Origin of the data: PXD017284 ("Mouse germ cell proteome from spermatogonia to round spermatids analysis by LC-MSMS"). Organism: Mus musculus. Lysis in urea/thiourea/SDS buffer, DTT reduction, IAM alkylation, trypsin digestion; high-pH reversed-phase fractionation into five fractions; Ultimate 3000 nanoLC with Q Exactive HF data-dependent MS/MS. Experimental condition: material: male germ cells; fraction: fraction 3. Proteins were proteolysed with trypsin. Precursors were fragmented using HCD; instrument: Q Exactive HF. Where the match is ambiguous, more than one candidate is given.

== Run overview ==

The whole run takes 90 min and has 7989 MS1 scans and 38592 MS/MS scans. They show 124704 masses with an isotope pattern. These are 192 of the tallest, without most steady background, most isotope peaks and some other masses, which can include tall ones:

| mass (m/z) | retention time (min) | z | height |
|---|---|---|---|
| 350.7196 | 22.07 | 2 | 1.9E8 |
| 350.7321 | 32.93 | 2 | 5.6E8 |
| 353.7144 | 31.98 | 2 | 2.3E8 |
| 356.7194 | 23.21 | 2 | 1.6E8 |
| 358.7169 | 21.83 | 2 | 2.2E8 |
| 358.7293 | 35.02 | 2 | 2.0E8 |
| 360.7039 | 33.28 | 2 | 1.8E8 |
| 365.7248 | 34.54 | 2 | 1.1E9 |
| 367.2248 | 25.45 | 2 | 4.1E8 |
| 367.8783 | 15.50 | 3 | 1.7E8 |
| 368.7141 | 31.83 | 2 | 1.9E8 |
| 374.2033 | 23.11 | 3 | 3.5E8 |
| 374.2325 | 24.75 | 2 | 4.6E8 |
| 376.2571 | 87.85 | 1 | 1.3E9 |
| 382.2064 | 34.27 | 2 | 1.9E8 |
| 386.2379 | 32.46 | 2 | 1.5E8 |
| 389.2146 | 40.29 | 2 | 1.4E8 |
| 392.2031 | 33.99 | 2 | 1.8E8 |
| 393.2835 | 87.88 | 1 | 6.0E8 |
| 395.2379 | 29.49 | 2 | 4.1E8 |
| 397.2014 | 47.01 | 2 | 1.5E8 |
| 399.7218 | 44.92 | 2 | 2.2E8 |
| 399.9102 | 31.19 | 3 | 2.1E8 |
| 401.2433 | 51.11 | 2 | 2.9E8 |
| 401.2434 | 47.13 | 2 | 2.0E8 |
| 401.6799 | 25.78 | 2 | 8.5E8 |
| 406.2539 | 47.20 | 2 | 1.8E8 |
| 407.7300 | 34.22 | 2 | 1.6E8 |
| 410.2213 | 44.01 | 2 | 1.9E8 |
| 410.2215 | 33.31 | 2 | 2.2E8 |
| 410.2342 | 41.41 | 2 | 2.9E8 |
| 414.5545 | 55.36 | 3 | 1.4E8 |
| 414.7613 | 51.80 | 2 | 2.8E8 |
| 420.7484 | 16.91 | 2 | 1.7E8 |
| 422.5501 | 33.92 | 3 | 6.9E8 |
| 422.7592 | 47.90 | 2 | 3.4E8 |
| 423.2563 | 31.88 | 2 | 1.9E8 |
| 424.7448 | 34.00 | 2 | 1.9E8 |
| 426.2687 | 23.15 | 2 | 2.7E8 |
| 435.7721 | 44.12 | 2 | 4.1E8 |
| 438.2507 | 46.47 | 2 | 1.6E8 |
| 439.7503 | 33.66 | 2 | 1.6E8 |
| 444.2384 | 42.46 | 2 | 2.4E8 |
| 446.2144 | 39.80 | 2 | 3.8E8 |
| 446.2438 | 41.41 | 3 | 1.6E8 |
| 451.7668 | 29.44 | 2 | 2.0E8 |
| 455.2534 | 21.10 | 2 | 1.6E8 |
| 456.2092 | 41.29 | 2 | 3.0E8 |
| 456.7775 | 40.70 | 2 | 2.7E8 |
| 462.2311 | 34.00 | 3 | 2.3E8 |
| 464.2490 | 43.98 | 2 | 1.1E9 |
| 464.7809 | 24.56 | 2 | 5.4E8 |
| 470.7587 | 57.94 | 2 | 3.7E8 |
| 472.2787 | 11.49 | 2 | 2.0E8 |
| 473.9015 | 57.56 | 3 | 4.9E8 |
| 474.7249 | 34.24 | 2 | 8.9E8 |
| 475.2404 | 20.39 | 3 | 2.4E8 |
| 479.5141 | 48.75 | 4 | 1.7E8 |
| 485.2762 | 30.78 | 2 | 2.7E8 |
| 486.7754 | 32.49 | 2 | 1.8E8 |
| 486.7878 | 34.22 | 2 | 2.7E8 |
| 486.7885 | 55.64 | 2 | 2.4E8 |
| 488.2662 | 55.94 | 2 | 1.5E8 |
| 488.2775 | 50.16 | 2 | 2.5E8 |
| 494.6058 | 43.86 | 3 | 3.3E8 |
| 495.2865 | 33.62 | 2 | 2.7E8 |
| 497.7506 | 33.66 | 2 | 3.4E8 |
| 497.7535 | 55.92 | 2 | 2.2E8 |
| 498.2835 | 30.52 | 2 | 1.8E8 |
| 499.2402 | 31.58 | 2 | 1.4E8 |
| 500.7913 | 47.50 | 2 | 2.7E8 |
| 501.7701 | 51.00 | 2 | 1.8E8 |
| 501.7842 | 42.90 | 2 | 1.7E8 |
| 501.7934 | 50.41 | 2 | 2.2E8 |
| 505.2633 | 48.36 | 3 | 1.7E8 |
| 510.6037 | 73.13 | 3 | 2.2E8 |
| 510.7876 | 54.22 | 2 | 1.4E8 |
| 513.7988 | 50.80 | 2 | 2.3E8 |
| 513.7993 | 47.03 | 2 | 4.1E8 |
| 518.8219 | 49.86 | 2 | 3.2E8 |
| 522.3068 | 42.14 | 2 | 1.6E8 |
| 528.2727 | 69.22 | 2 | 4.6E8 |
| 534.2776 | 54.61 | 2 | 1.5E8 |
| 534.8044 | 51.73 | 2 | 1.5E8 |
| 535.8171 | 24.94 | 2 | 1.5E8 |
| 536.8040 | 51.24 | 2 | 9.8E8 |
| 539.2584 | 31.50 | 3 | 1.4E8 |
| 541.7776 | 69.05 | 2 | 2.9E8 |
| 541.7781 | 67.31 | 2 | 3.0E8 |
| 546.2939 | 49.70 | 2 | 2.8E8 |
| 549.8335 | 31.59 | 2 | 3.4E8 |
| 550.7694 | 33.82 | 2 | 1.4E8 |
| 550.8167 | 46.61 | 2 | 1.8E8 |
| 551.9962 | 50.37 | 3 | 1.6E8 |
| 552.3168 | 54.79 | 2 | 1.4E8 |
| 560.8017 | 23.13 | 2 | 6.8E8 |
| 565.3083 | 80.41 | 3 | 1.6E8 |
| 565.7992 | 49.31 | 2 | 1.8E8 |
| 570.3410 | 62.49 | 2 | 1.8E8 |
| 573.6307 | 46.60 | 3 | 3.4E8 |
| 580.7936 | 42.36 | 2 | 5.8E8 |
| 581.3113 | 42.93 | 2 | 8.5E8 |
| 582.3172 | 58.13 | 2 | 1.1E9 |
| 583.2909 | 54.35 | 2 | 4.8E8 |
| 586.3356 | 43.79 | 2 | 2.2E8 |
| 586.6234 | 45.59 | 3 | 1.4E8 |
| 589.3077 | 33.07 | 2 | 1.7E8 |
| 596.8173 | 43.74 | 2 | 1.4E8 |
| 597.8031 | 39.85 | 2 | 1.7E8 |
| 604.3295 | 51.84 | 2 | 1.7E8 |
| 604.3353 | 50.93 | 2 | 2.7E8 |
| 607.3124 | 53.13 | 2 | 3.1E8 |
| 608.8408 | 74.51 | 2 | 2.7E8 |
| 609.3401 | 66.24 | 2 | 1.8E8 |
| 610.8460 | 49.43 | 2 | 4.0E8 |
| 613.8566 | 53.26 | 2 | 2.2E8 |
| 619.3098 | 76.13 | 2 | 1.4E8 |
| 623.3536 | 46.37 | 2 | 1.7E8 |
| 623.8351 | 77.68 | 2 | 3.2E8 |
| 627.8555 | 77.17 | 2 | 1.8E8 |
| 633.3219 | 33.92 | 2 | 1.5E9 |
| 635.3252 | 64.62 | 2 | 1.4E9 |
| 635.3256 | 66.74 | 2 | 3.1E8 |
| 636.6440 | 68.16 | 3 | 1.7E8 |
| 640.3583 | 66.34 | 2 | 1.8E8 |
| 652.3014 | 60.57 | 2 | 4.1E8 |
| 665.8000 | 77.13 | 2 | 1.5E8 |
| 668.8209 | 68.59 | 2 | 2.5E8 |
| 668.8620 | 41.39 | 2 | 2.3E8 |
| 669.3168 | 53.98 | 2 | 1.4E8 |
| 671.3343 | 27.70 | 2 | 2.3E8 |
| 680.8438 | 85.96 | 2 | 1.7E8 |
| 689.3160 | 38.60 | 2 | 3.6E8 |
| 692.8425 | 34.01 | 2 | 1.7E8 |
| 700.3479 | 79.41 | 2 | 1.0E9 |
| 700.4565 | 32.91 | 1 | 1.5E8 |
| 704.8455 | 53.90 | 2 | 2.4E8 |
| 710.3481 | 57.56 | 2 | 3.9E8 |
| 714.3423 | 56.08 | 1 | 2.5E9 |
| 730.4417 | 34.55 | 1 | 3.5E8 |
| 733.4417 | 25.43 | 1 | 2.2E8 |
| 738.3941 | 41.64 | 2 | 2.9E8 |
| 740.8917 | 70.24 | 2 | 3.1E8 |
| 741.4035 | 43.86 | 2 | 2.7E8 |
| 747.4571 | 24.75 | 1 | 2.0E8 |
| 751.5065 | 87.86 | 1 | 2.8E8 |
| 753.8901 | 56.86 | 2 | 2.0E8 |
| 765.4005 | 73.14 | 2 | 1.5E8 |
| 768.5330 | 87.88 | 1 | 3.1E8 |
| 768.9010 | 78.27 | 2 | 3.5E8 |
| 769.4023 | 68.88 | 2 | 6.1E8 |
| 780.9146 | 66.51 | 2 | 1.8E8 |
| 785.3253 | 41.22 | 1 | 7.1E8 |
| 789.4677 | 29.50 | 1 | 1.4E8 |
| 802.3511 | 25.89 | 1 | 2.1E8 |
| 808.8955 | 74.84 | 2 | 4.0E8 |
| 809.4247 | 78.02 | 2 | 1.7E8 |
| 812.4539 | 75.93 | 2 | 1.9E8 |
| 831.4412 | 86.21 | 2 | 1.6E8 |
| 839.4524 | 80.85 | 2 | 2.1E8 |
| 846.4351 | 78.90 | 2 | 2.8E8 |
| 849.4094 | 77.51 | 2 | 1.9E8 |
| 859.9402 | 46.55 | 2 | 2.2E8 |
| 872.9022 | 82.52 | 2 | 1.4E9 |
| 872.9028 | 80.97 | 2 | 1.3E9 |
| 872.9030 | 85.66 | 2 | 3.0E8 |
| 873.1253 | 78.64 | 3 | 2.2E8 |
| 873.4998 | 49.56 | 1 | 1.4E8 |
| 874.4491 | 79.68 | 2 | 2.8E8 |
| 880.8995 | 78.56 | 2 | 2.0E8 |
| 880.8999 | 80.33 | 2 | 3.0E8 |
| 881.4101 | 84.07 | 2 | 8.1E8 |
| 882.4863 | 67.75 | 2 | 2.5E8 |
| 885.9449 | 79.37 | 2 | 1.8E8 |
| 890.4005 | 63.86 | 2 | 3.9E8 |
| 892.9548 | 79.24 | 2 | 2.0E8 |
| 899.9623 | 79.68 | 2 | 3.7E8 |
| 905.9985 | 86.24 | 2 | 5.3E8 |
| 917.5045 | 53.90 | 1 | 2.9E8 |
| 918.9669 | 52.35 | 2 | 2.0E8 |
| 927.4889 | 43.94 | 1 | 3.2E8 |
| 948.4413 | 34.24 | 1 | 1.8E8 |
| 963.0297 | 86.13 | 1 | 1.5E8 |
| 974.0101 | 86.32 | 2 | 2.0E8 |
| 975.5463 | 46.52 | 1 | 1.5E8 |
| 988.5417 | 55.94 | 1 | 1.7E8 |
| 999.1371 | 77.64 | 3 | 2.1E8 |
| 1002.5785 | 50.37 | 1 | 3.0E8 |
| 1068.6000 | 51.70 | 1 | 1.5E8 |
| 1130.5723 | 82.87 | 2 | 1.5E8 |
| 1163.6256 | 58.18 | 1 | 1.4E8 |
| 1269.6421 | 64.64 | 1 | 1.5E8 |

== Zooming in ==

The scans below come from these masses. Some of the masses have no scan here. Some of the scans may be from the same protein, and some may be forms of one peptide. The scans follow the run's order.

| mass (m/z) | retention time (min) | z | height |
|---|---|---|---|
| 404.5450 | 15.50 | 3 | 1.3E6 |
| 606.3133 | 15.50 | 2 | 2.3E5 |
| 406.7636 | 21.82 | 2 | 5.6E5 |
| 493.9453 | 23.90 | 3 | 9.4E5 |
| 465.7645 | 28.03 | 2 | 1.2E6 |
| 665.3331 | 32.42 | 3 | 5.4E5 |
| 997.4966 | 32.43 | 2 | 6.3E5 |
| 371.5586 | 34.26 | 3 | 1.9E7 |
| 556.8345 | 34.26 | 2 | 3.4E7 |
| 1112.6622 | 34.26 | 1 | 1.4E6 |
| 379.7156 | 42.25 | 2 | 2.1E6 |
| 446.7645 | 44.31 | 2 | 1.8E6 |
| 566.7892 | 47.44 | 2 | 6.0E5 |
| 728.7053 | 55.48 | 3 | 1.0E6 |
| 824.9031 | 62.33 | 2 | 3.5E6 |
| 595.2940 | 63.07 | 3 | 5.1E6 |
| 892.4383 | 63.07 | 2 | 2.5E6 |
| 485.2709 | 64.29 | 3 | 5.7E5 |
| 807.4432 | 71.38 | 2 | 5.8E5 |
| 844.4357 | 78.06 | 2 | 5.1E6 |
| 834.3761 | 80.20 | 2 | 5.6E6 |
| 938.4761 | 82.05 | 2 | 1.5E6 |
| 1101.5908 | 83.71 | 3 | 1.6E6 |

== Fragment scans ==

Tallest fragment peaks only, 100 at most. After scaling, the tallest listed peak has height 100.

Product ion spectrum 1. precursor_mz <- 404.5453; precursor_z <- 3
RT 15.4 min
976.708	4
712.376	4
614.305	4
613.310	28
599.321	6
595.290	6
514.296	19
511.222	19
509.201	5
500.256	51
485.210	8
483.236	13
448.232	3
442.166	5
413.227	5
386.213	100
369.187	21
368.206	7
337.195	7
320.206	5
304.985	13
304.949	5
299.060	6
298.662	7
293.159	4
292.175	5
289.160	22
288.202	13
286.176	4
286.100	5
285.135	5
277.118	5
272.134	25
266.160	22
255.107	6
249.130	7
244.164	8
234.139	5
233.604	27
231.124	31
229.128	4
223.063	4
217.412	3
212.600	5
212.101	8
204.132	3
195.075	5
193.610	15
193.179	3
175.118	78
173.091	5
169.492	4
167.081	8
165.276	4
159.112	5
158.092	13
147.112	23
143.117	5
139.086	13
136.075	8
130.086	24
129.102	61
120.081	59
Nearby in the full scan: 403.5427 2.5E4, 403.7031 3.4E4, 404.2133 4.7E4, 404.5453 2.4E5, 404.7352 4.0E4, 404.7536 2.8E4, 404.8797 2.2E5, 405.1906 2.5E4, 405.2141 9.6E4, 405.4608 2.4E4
Assignment: KHFEAVNPNR
Est. probability: 99%
Close rivals: none found
Marked peaks: 120.081: F immonium, 158.092: y(1)-NH3, 175.118: y(1), 193.610: y(3)²⁺, 212.101: int. NP, 249.130: b(2)-NH3, 266.160: b(2), 272.134: y(2)-NH3, 277.118: int. FE, 285.135: int. HF, 289.160: y(2), 368.206: y(3)-H2O, 369.187: y(3)-NH3, 386.213: y(3), 413.227: b(3), 485.210: int. HFEA, 500.256: y(4), 595.290: b(5)-H2O, 599.321: y(5), 613.310: b(5), 712.376: b(6)

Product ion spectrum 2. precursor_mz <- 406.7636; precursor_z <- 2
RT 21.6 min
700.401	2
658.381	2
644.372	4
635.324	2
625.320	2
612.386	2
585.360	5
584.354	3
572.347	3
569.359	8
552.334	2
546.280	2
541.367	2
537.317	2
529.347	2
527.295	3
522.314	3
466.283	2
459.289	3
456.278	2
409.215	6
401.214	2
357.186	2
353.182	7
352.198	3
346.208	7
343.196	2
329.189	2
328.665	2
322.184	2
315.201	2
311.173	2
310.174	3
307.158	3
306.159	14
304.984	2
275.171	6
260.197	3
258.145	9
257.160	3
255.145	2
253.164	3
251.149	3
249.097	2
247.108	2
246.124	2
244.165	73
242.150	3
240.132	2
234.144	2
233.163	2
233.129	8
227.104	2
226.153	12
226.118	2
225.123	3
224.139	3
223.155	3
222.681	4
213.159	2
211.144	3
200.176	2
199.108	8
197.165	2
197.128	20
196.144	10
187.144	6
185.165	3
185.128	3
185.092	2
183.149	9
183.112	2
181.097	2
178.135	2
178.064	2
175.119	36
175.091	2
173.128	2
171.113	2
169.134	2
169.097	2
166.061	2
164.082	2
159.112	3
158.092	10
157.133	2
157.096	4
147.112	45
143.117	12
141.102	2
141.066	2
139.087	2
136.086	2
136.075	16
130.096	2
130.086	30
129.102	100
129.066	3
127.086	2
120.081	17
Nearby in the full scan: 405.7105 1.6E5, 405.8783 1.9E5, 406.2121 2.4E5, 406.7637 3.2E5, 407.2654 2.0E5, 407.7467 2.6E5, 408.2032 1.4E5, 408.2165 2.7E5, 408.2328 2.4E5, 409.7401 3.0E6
Assignment: KVLLDPK
Est. probability: 60%
Close rivals: QILLTPK, probability 10%
Another sequence also explains some of the peaks.
Marked peaks (top candidate): 129.102: y(1)-H2O, 130.086: y(1)-NH3, 147.112: y(1), 200.176: a(2), 211.144: b(2)-NH3, 226.153: y(2)-H2O, 244.165: y(2), 541.367: a(5), 552.334: b(5)-NH3, 569.359: b(5), 585.360: y(5)

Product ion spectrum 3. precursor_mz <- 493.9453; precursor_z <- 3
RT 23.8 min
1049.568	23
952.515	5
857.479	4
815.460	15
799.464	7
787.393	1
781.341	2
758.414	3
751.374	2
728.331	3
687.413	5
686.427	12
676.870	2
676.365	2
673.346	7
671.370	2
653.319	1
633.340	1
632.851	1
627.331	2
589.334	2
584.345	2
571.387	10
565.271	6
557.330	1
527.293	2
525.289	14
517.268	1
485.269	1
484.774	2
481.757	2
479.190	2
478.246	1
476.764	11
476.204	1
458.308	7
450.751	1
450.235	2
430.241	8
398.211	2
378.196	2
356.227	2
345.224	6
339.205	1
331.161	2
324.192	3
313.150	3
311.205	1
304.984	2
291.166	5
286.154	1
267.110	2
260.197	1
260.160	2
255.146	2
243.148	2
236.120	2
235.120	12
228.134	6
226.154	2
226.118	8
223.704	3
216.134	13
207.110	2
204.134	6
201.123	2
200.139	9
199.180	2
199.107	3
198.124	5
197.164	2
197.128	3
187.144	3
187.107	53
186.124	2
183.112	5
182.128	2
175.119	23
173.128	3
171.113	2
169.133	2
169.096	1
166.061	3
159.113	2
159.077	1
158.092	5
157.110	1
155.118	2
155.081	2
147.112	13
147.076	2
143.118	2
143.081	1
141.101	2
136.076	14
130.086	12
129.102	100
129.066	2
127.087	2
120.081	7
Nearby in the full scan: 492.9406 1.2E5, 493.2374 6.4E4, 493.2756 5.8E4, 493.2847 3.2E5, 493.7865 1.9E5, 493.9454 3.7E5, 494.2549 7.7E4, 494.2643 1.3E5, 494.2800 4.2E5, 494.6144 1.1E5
Assignment: KSSKPHEDIIGIR
Est. probability: 99%
Close rivals: none found
Marked peaks: 143.081: b(3)-H2O²⁺, 157.110: y(1)-H2O, 158.092: y(1)-NH3, 175.119: y(1), 198.124: b(2)-H2O, 199.107: b(2)-NH3, 216.134: b(2), 345.224: y(3), 458.308: y(4), 476.764: y(8)²⁺, 479.190: int. PHED, 525.289: y(9)²⁺, 571.387: y(5), 589.334: y(10)²⁺, 632.851: y(11)²⁺, 676.365: y(12)²⁺, 676.870: y(12)²⁺ M+1, 686.427: y(6), 815.460: y(7), 952.515: y(8), 1049.568: y(9)

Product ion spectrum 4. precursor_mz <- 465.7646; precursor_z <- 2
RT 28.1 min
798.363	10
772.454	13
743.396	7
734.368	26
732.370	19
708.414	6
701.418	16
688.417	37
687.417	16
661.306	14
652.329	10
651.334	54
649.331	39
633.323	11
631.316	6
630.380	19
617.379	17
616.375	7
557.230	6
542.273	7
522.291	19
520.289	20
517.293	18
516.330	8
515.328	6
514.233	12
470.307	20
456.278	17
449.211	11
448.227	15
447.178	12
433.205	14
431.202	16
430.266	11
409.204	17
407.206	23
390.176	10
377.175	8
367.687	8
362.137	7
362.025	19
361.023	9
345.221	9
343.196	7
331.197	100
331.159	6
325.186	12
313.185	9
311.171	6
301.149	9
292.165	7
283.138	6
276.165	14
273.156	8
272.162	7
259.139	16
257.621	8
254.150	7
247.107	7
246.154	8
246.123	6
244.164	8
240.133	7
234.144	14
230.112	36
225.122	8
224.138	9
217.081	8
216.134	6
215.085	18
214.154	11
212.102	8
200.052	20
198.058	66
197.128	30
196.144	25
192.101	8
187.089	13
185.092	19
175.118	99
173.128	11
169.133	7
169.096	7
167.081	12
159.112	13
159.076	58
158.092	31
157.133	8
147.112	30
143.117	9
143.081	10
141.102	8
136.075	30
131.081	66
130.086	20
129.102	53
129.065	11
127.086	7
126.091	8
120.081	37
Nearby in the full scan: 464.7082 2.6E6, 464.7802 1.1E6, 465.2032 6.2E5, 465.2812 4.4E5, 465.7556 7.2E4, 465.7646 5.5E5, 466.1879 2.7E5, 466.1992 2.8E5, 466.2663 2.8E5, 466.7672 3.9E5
Assignment: SAAALSVPSK
Est. probability: 99%
Close rivals: none found
Marked peaks: 129.102: y(1)-H2O, 130.086: y(1)-NH3, 131.081: a(2), 147.112: y(1), 159.076: b(2), 212.102: b(3)-H2O, 216.134: y(2)-H2O, 230.112: b(3), 234.144: y(2), 254.150: int. ALS-H2O, 272.162: int. ALS, 273.156: a(4), 283.138: b(4)-H2O, 301.149: b(4), 313.185: y(3)-H2O, 331.197: y(3), 343.196: int. AALS, 430.266: y(4), 517.293: y(5), 630.380: y(6), 701.418: y(7), 772.454: y(8)

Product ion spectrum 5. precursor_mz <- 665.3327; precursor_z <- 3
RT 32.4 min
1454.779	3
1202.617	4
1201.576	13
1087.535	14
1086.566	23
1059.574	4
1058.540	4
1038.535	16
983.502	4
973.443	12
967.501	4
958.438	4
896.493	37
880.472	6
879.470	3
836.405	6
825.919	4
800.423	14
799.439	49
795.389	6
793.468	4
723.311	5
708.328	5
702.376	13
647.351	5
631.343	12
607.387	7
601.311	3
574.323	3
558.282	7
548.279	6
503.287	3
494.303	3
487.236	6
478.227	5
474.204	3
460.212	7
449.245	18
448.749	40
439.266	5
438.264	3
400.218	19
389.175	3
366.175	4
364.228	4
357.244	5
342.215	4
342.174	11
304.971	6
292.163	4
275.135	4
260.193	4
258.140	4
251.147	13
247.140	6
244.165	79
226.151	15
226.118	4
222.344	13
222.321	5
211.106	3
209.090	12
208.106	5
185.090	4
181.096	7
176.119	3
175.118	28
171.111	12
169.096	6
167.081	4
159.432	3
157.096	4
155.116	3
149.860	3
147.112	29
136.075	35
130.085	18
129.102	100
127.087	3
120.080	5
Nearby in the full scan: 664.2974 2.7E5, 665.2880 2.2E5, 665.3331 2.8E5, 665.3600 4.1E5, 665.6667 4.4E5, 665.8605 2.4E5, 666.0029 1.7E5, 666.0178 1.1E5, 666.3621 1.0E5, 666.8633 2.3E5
Assignment: QPPTASSGPSTSPPAGATLNR
Est. probability: 90%
Close rivals: none found
Marked peaks: 175.118: y(1), 176.119: y(1) M+1, 208.106: b(2)-H2O, 209.090: b(2)-NH3, 226.118: b(2), 400.218: y(8)²⁺, 448.749: y(9)²⁺, 478.227: b(5)-NH3, 503.287: y(4), 574.323: y(5), 631.343: y(6), 702.376: y(7), 708.328: b(8)-H2O, 799.439: y(8), 836.405: y(18)²⁺, 879.470: y(9)-NH3, 896.493: y(9), 983.502: y(10)

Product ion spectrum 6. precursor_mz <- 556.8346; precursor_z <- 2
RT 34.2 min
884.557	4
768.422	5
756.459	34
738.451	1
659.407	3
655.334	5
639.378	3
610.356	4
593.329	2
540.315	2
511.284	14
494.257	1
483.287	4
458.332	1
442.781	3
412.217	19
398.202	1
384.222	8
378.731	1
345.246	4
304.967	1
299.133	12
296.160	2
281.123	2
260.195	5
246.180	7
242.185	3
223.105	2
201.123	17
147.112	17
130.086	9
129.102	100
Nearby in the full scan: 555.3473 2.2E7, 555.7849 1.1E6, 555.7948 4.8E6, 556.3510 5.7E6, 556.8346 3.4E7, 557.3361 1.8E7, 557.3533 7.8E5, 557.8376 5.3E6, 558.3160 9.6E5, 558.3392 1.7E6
Assignment: DLKPSNIVVK
Est. probability: 99%
Close rivals: none found
Marked peaks: 129.102: y(1)-H2O, 130.086: y(1)-NH3, 147.112: y(1), 201.123: a(2), 246.180: y(2), 281.123: int. PSN-H2O, 299.133: int. PSN, 345.246: y(3), 378.731: y(7)²⁺, 412.217: int. PSNI, 442.781: y(8)²⁺, 458.332: y(4), 511.284: int. PSNIV, 610.356: int. PSNIVV, 655.334: b(6), 659.407: y(6), 738.451: y(7)-H2O, 756.459: y(7), 768.422: b(7), 884.557: y(8)

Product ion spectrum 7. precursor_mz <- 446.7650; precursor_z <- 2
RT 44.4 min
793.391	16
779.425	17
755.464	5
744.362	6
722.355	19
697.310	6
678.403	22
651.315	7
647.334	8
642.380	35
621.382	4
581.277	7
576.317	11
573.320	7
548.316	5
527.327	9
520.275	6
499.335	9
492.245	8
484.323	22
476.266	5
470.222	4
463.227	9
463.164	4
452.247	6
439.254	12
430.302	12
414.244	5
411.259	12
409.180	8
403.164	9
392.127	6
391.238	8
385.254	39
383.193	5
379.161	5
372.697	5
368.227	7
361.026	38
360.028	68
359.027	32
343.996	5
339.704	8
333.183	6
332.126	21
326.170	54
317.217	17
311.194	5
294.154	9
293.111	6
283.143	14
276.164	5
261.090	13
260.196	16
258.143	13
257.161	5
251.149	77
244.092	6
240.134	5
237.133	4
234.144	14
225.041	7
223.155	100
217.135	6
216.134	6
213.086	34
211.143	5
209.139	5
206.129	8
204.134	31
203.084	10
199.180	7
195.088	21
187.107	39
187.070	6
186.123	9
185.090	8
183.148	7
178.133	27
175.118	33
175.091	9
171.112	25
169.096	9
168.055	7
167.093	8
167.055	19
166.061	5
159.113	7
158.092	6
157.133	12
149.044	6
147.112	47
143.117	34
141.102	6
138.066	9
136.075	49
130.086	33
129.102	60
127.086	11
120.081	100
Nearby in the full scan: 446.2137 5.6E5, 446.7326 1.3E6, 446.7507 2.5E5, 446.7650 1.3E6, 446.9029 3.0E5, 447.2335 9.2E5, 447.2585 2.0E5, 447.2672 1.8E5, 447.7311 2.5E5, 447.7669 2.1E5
Assignment: HLPDLLGK
Est. probability: 99%
Close rivals: none found
Marked peaks: 129.102: y(1)-H2O, 130.086: y(1)-NH3, 147.112: y(1), 186.123: y(2)-H2O, 187.107: y(2)-NH3, 204.134: y(2), 223.155: a(2), 251.149: b(2), 317.217: y(3), 326.170: int. LPD, 430.302: y(4), 439.254: int. LPDL, 463.227: b(4), 548.316: a(5), 576.317: b(5), 642.380: y(6), 755.464: y(7)
Likely also present: VAAMEMLK (2+), giving 171.112: b(2), 260.196: y(2), 391.238: y(3), 520.275: y(4), 651.315: y(5), 722.355: y(6), 793.391: y(7)

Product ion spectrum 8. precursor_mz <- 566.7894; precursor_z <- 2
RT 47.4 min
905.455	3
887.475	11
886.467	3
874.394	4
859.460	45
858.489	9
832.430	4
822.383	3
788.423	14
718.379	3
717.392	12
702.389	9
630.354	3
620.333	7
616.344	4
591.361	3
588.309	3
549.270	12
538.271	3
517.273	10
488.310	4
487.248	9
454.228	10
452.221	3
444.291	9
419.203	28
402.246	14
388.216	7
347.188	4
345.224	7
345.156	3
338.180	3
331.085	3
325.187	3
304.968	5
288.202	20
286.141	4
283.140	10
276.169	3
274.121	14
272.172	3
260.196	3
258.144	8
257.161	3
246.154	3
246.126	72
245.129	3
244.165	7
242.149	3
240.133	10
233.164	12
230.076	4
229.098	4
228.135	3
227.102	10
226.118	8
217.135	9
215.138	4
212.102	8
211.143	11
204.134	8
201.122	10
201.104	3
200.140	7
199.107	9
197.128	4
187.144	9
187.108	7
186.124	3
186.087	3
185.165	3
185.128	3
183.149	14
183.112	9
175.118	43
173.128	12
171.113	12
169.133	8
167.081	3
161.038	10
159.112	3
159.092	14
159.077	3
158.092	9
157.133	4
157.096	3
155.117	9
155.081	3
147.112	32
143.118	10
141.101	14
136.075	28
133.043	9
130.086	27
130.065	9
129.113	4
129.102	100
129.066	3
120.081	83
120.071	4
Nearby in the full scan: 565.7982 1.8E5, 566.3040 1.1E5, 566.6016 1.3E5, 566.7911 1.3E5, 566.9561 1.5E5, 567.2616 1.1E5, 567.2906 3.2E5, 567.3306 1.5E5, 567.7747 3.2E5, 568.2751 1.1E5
Assignment: C[Carbamidomethyl]IAASLDLNR
Est. probability: 98%
Close rivals: none found
Marked peaks: 129.113: R immonium, 133.043: a(1), 158.092: y(1)-NH3, 175.118: y(1), 246.126: a(2), 274.121: b(2), 345.156: b(3), 402.246: y(3), 517.273: y(4), 630.354: y(5), 717.392: y(6), 788.423: y(7), 859.460: y(8)

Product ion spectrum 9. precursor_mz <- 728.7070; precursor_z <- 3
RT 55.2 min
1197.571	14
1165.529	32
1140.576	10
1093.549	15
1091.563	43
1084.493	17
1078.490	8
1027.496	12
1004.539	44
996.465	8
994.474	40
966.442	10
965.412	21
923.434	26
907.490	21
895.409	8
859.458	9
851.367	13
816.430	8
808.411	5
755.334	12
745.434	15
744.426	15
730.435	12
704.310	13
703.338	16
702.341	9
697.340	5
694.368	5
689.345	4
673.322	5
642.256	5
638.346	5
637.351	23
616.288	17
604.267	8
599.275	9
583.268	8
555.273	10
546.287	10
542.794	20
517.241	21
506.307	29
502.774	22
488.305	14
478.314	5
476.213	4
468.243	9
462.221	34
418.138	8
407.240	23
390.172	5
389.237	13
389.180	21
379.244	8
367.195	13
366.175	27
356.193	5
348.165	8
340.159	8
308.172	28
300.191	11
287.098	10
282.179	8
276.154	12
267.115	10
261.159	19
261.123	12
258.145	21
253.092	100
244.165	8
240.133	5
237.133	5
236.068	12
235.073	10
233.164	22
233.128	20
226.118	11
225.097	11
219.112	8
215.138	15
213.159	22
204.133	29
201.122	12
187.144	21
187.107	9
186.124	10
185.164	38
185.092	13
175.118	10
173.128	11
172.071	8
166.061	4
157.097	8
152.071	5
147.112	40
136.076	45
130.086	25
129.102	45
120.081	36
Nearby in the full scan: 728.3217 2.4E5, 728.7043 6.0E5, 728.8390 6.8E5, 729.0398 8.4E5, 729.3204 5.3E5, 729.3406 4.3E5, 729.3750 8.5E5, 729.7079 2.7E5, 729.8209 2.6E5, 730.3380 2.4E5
Assignment: LGHVVMGNN[Deamidated]AVSPYQQVIEK
Est. probability: 95%
Close rivals: none found
Marked peaks: 129.102: y(1)-H2O, 130.086: y(1)-NH3, 136.076: Y immonium, 147.112: y(1), 258.145: y(2)-H2O, 276.154: y(2), 287.098: int. GNN[Deamidated], 308.172: b(3), 356.193: int. QQV, 379.244: a(4), 389.180: int. PYQ, 389.237: y(3), 407.240: b(4), 418.138: int. MGNN[Deamidated], 462.221: b(9)²⁺, 476.213: int. SPYQ, 478.314: a(5), 488.305: y(4), 502.774: y(8)²⁺, 506.307: b(5), 517.241: int. PYQQ, 546.287: y(9)²⁺, 637.351: b(6), 694.368: b(7), 744.426: y(6), 808.411: b(8), 907.490: y(7), 923.434: b(9), 994.474: b(10), 1004.539: y(8), 1027.496: y(19)-NH3²⁺, 1091.563: y(9), 1093.549: b(11)

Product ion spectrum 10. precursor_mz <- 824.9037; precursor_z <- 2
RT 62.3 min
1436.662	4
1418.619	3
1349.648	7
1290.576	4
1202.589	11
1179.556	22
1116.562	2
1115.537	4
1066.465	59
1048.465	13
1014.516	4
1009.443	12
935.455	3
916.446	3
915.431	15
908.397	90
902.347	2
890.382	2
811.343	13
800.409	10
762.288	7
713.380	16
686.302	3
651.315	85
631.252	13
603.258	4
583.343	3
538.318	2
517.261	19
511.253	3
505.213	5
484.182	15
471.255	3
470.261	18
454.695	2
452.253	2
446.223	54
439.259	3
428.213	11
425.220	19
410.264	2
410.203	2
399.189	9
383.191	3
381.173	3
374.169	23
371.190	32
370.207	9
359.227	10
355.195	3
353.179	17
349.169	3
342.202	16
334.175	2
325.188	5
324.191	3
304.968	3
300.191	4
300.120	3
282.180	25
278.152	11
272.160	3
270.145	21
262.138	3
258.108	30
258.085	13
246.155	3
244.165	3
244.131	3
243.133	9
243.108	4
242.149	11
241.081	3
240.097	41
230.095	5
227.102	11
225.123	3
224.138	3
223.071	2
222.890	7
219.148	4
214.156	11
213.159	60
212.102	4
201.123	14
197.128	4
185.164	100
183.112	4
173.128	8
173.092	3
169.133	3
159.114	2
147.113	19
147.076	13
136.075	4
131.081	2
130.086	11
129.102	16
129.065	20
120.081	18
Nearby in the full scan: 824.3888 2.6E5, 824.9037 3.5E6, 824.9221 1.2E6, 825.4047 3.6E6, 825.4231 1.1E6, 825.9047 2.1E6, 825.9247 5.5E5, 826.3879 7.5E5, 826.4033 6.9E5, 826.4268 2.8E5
Assignment: VIEQLGTPC[Carbamidomethyl]PEFMK
Est. probability: 99%
Close rivals: none found
Marked peaks: 120.081: F immonium, 129.102: y(1)-H2O, 130.086: y(1)-NH3, 147.113: y(1), 185.164: a(2), 213.159: b(2), 214.156: int. QL-CO, 225.123: int. IE-H2O, 227.102: int. PE, 240.097: int. EQ-H2O, 242.149: int. QL, 243.133: int. IE, 258.108: int. EQ, 272.160: int. LGT, 278.152: y(2), 324.191: b(3)-H2O, 342.202: b(3), 353.179: int. IEQ-H2O, 371.190: int. IEQ, 374.169: int. PEF, 425.220: y(3), 428.213: int. EQLG, 452.253: b(4)-H2O, 470.261: b(4), 484.182: int. PC[Carbamidomethyl]PE, 505.213: int. PEFM, 583.343: b(5), 631.252: int. PC[Carbamidomethyl]PEF, 651.315: y(5), 762.288: int. PC[Carbamidomethyl]PEFM, 811.343: y(6), 890.382: y(7)-H2O, 908.397: y(7), 1009.443: y(8), 1066.465: y(9), 1179.556: y(10), 1290.576: y(11)-NH3, 1436.662: y(12)

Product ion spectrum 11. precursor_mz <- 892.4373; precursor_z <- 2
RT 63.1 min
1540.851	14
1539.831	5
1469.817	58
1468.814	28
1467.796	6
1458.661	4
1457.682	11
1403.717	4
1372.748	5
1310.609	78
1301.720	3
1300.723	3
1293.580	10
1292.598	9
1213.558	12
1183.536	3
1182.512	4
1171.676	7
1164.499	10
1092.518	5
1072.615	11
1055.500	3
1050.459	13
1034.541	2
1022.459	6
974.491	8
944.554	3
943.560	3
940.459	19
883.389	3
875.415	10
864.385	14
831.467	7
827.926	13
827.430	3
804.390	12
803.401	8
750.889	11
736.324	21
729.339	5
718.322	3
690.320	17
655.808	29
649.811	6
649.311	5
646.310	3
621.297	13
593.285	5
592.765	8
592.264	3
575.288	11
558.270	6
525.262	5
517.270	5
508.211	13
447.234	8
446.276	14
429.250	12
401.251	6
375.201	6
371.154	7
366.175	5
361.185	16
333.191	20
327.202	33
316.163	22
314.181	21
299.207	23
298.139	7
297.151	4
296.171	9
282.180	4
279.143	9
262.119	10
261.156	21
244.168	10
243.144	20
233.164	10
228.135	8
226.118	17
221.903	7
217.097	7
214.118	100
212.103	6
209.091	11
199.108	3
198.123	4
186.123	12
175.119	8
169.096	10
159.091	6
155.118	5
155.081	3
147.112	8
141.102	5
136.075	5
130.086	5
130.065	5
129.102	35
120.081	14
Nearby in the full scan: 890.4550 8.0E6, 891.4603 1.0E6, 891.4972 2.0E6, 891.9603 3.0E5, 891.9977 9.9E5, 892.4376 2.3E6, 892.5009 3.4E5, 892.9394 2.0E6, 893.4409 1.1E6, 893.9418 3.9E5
Assignment: GGVLFPGTDHIDQWNK
Est. probability: 99%
Close rivals: none found
Marked peaks: 120.081: F immonium, 129.102: y(1)-H2O, 130.086: y(1)-NH3, 147.112: y(1), 159.091: W immonium, 186.123: a(3), 214.118: b(3), 243.144: y(2)-H2O, 261.156: y(2), 299.207: a(4), 327.202: b(4), 366.175: int. DHI, 371.154: int. PGTD, 447.234: y(3), 508.211: int. PGTDH, 558.270: y(4)-NH3, 575.288: y(4), 621.297: int. PGTDHI, 655.808: y(11)²⁺, 690.320: y(5), 729.339: y(12)²⁺, 803.401: y(6), 940.459: y(7), 1213.558: y(10), 1292.598: y(11)-H2O, 1293.580: y(11)-NH3, 1310.609: y(11), 1457.682: y(12)

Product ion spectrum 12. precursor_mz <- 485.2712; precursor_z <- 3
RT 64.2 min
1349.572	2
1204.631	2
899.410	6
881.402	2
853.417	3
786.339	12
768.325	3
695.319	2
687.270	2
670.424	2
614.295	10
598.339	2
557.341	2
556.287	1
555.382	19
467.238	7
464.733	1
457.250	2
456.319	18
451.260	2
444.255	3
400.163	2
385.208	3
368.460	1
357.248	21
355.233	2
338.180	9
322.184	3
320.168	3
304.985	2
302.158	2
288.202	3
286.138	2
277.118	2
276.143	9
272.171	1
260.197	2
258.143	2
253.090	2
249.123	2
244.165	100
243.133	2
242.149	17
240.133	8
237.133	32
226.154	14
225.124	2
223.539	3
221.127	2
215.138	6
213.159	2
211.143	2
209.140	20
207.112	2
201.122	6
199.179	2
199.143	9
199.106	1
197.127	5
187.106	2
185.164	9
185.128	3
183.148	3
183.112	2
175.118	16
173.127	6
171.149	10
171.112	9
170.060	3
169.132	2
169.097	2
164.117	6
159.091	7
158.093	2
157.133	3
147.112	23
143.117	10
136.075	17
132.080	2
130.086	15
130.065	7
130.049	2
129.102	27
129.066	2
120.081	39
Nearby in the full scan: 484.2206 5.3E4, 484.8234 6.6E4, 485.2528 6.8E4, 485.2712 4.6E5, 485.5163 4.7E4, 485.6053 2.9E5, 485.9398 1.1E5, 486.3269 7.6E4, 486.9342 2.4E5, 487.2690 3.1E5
Assignment: HVTFEDGLVVLPK
Est. probability: 99%
Close rivals: none found
Marked peaks: 120.081: F immonium, 129.102: y(1)-H2O, 130.086: y(1)-NH3, 143.117: int. GL-CO, 147.112: y(1), 171.112: int. GL, 171.149: int. VV-CO, 173.127: int. VT-CO, 183.112: int. VT-H2O, 183.148: int. LP-CO, 185.164: int. LV-CO, 199.143: int. VV, 201.122: int. VT, 209.140: a(2), 211.143: int. LP, 213.159: int. LV, 221.127: int. TF-CO, 226.154: y(2)-H2O, 237.133: b(2), 243.133: b(4)²⁺, 244.165: y(2), 249.123: int. TF, 277.118: int. FE, 286.138: int. DGL, 320.168: b(3)-H2O, 338.180: b(3), 357.248: y(3), 385.208: int. DGLV, 456.319: y(4), 467.238: b(4)-H2O, 555.382: y(5), 614.295: b(5), 768.325: b(7)-H2O, 786.339: b(7), 881.402: b(8)-H2O, 899.410: b(8)

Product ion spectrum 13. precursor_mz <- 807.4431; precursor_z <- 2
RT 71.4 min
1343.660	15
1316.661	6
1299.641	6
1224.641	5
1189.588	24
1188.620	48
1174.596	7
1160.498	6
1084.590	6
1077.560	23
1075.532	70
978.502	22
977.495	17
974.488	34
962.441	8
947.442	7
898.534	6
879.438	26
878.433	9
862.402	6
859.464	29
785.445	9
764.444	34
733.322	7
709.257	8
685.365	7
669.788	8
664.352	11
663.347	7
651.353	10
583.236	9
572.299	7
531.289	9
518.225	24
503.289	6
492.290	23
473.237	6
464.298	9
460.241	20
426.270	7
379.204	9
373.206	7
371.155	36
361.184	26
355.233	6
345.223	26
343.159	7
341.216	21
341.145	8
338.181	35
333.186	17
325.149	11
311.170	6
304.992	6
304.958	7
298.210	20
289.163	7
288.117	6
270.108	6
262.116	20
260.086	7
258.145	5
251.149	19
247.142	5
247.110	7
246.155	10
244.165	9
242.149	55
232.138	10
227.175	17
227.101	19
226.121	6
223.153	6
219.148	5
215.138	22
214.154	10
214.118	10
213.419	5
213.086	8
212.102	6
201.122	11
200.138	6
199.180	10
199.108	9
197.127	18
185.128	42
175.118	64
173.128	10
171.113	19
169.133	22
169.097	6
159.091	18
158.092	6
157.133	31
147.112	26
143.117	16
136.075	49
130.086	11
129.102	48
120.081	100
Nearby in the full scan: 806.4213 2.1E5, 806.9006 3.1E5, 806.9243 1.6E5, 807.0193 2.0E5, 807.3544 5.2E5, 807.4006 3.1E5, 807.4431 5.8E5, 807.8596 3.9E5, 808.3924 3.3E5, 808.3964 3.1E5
Assignment: ALLQLTDSQIADVAR
Est. probability: 99%
Close rivals: none found
Marked peaks: 157.133: a(2), 158.092: y(1)-NH3, 175.118: y(1), 185.128: b(2), 246.155: y(2), 298.210: b(3), 345.223: y(3), 355.233: int. LLQ, 426.270: b(4), 531.289: y(5), 859.464: y(8), 974.488: y(9), 1075.532: y(10), 1188.620: y(11), 1299.641: y(12)-NH3, 1316.661: y(12)

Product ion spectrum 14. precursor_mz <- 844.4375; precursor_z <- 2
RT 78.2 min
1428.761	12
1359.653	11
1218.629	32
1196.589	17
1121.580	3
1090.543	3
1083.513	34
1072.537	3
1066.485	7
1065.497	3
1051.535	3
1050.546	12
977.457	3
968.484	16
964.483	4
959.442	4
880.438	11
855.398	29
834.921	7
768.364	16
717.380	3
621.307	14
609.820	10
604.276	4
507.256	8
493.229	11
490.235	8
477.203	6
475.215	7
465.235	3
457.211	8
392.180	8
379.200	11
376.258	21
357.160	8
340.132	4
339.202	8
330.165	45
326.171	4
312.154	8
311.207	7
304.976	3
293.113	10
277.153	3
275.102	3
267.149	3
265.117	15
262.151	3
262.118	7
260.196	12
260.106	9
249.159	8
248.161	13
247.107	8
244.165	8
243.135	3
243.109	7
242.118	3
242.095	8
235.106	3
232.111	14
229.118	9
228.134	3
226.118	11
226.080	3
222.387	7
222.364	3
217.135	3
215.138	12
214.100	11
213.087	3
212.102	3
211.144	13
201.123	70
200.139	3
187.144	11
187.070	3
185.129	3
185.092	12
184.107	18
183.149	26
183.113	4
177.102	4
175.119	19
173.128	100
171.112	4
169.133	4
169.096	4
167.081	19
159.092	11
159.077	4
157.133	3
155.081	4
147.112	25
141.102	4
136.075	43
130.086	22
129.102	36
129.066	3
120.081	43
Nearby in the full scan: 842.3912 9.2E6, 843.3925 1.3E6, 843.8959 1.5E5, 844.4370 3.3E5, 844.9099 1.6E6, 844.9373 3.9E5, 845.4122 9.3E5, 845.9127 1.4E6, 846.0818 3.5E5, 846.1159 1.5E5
Assignment: QMPLPAGIYNLDDLK
Est. probability: 99%
Close rivals: none found
Marked peaks: 129.102: y(1)-H2O, 130.086: y(1)-NH3, 136.075: Y immonium, 147.112: y(1), 226.118: int. PAG, 232.111: a(2), 242.095: b(2)-H2O, 260.106: b(2), 260.196: y(2), 339.202: int. LPAG, 340.132: b(3)-NH3, 357.160: b(3), 609.820: y(11)²⁺, 621.307: b(6)-NH3, 717.380: y(6), 880.438: y(7), 1050.546: y(9), 1121.580: y(10), 1218.629: y(11), 1428.761: y(13)

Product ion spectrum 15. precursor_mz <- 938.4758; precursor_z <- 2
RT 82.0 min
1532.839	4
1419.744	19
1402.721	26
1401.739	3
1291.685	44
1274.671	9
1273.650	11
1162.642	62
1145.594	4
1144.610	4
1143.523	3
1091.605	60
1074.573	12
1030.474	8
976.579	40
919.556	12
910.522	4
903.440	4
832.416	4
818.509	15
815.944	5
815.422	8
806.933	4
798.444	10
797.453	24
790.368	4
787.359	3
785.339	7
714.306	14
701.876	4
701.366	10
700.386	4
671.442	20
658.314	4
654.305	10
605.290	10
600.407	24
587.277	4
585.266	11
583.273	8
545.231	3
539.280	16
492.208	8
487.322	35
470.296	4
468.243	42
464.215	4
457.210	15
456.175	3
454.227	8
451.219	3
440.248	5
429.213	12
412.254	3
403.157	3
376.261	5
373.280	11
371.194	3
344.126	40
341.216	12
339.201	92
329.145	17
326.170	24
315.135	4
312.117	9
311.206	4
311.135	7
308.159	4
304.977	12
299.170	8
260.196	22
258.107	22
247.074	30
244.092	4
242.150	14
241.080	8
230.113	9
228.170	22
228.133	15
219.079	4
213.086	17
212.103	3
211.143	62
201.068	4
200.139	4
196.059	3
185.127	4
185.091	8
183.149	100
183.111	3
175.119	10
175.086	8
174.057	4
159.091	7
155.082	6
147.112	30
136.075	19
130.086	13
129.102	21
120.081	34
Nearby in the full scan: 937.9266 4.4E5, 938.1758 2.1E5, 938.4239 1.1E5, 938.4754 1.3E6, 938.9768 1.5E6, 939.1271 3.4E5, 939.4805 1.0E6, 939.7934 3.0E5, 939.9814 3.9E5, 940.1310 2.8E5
Assignment: MDPLQEAN[Deamidated]GTFALNLLK
Est. probability: 99%
Close rivals: none found
Marked peaks: 120.081: F immonium, 129.102: y(1)-H2O, 130.086: y(1)-NH3, 147.112: y(1), 183.149: int. PL-CO, 185.091: int. DP-CO, 185.127: int. AL, 200.139: int. LN-CO, 211.143: int. PL, 213.086: int. DP, 219.079: a(2), 228.133: int. LN, 230.113: int. QE-CO, 242.150: int. LQ, 244.092: int. AN[Deamidated]G, 247.074: b(2), 258.107: int. QE, 260.196: y(2), 299.170: int. ALN, 311.135: int. QEA-H2O, 326.170: int. DPL, 329.145: int. QEA, 339.201: int. PLQ, 341.216: int. LNL, 344.126: b(3), 371.194: int. LQE, 373.280: y(3), 412.254: int. ALNL, 429.213: a(4), 454.227: int. DPLQ, 457.210: b(4), 468.243: int. PLQE, 470.296: y(4)-NH3, 487.322: y(4), 539.280: int. PLQEA, 585.266: b(5), 600.407: y(5), 654.305: int. PLQEAN[Deamidated], 671.442: y(6), 701.366: y(13)-H2O²⁺, 714.306: b(6), 785.339: b(7), 806.933: y(15)-NH3²⁺, 818.509: y(7), 919.556: y(8), 976.579: y(9), 1074.573: y(10)-NH3, 1091.605: y(10), 1162.642: y(11), 1291.685: y(12), 1401.739: y(13)-H2O, 1402.721: y(13)-NH3, 1419.744: y(13), 1532.839: y(14)

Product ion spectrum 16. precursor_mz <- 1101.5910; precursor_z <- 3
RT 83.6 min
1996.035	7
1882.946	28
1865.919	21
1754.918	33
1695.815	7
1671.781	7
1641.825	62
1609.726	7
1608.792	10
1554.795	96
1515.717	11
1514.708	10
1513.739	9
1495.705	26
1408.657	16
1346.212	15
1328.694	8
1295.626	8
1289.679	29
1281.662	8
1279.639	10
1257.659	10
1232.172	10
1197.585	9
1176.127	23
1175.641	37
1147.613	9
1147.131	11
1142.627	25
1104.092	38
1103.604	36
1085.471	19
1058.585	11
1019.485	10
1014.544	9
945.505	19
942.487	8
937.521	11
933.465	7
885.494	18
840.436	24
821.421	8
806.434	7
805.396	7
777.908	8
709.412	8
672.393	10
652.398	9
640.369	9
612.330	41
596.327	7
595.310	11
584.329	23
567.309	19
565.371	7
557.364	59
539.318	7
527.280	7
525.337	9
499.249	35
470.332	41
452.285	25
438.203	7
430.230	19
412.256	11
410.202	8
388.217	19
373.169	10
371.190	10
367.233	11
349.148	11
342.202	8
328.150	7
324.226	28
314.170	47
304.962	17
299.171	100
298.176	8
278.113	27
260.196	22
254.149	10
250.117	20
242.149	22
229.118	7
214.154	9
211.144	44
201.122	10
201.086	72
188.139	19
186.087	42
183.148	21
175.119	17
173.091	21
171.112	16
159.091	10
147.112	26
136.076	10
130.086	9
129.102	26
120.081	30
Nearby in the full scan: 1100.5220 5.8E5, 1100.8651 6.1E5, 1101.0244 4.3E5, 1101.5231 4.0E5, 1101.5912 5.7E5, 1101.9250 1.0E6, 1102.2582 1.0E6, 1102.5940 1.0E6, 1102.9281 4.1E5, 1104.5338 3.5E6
Assignment: AELGQLIDLGSPLIQLSPEADKENVDSPLLK
Est. probability: 99%
Close rivals: none found
Marked peaks: 129.102: y(1)-H2O, 130.086: y(1)-NH3, 147.112: y(1), 171.112: int. LG, 173.091: a(2), 183.148: int. PL-CO, 186.087: int. GQ, 201.086: b(2), 201.122: int. LS, 211.144: int. PL, 214.154: int. QL-CO, 229.118: int. ID, 242.149: int. QL, 260.196: y(2), 298.176: int. SPL, 299.171: int. LGQ, 314.170: b(3), 324.226: int. PLI, 342.202: int. LID, 371.190: b(4), 373.169: int. DKE, 412.256: int. LGQL, 452.285: int. PLIQ, 470.332: y(4), 499.249: b(5), 557.364: y(5), 565.371: int. PLIQL, 595.310: b(6)-NH3, 612.330: b(6), 652.398: int. PLIQLS, 672.393: y(6), 777.908: y(14)²⁺, 821.421: y(15)²⁺, 840.436: b(8), 885.494: y(8), 933.465: y(17)-NH3²⁺, 1014.544: y(9), 1103.604: y(20)²⁺, 1142.627: y(10), 1147.131: y(21)²⁺, 1175.641: y(22)²⁺, 1232.172: y(23)²⁺, 1257.659: y(11), 1289.679: y(24)²⁺, 1328.694: y(12), 1346.212: y(25)²⁺, 1554.795: y(14), 1641.825: y(15), 1754.918: y(16), 1865.919: y(17)-NH3, 1882.946: y(17), 1996.035: y(18)

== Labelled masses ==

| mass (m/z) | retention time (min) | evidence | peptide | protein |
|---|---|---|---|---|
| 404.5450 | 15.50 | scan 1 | KHFEAVNPNR | Cep192 |
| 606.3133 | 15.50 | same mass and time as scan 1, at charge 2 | KHFEAVNPNR | Cep192 |
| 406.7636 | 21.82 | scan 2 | KVLLDPK (uncertain) | Cep192, if the peptide is right |
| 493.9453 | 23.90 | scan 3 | KSSKPHEDIIGIR | Inpp5f |
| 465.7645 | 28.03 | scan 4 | SAAALSVPSK | Heatr6 |
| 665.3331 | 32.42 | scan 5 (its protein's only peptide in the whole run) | QPPTASSGPSTSPPAGATLNR | Malt1 (rests on one peptide) |
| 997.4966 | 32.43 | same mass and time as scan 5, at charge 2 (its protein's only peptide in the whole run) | QPPTASSGPSTSPPAGATLNR | Malt1 (rests on one peptide) |
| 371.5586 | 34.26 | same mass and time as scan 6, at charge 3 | DLKPSNIVVK | Mapk8 (or a close relative) |
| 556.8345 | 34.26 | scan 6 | DLKPSNIVVK | Mapk8 (or a close relative) |
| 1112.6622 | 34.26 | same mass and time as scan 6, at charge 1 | DLKPSNIVVK | Mapk8 (or a close relative) |
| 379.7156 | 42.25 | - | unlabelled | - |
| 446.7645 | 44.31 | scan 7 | HLPDLLGK | Heatr6 |
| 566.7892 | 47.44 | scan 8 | C[Carbamidomethyl]IAASLDLNR | Gtse1 |
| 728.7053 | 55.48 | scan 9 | LGHVVMGNN[Deamidated]AVSPYQQVIEK | Eif3e |
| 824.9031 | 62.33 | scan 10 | VIEQLGTPC[Carbamidomethyl]PEFMK | Mapk8 (or a close relative) |
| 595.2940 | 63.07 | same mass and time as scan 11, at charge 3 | GGVLFPGTDHIDQWNK | a variant or close relative of Mapk8 |
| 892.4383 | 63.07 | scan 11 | GGVLFPGTDHIDQWNK | a variant or close relative of Mapk8 |
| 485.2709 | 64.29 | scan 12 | HVTFEDGLVVLPK | Cep192 |
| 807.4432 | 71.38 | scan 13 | ALLQLTDSQIADVAR | Snrnp200 |
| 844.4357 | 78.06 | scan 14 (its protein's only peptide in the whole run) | QMPLPAGIYNLDDLK | Ercc2 (rests on one peptide) |
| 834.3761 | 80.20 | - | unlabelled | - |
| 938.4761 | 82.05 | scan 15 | MDPLQEAN[Deamidated]GTFALNLLK | Serpinb6 |
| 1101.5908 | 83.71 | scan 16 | AELGQLIDLGSPLIQLSPEADKENVDSPLLK | Gtse1 |

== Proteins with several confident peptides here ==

- Scans 1 and 12: 2 peptides of Centrosomal protein 192 (Cep192, E9Q4Y4). These scans cover residues 173-182 and 943-955 of its 2514 residues. Scan 2 may belong here too.
- Scans 4 and 7: 2 peptides of HEAT repeat-containing protein 6 (Heatr6, Q6P1G0). These scans cover residues 157-164 and 1023-1032 of its 1184 residues.
- Scans 6, 10 and 11: 3 peptides of Mitogen-activated protein kinase 8 (Mapk8, Q91Y86) or of its close relatives.
- Scans 8 and 16: 2 peptides of G2 and S phase-expressed protein 1 (Gtse1, Q8R080). These scans cover residues 46-55 and 710-740 of its 741 residues.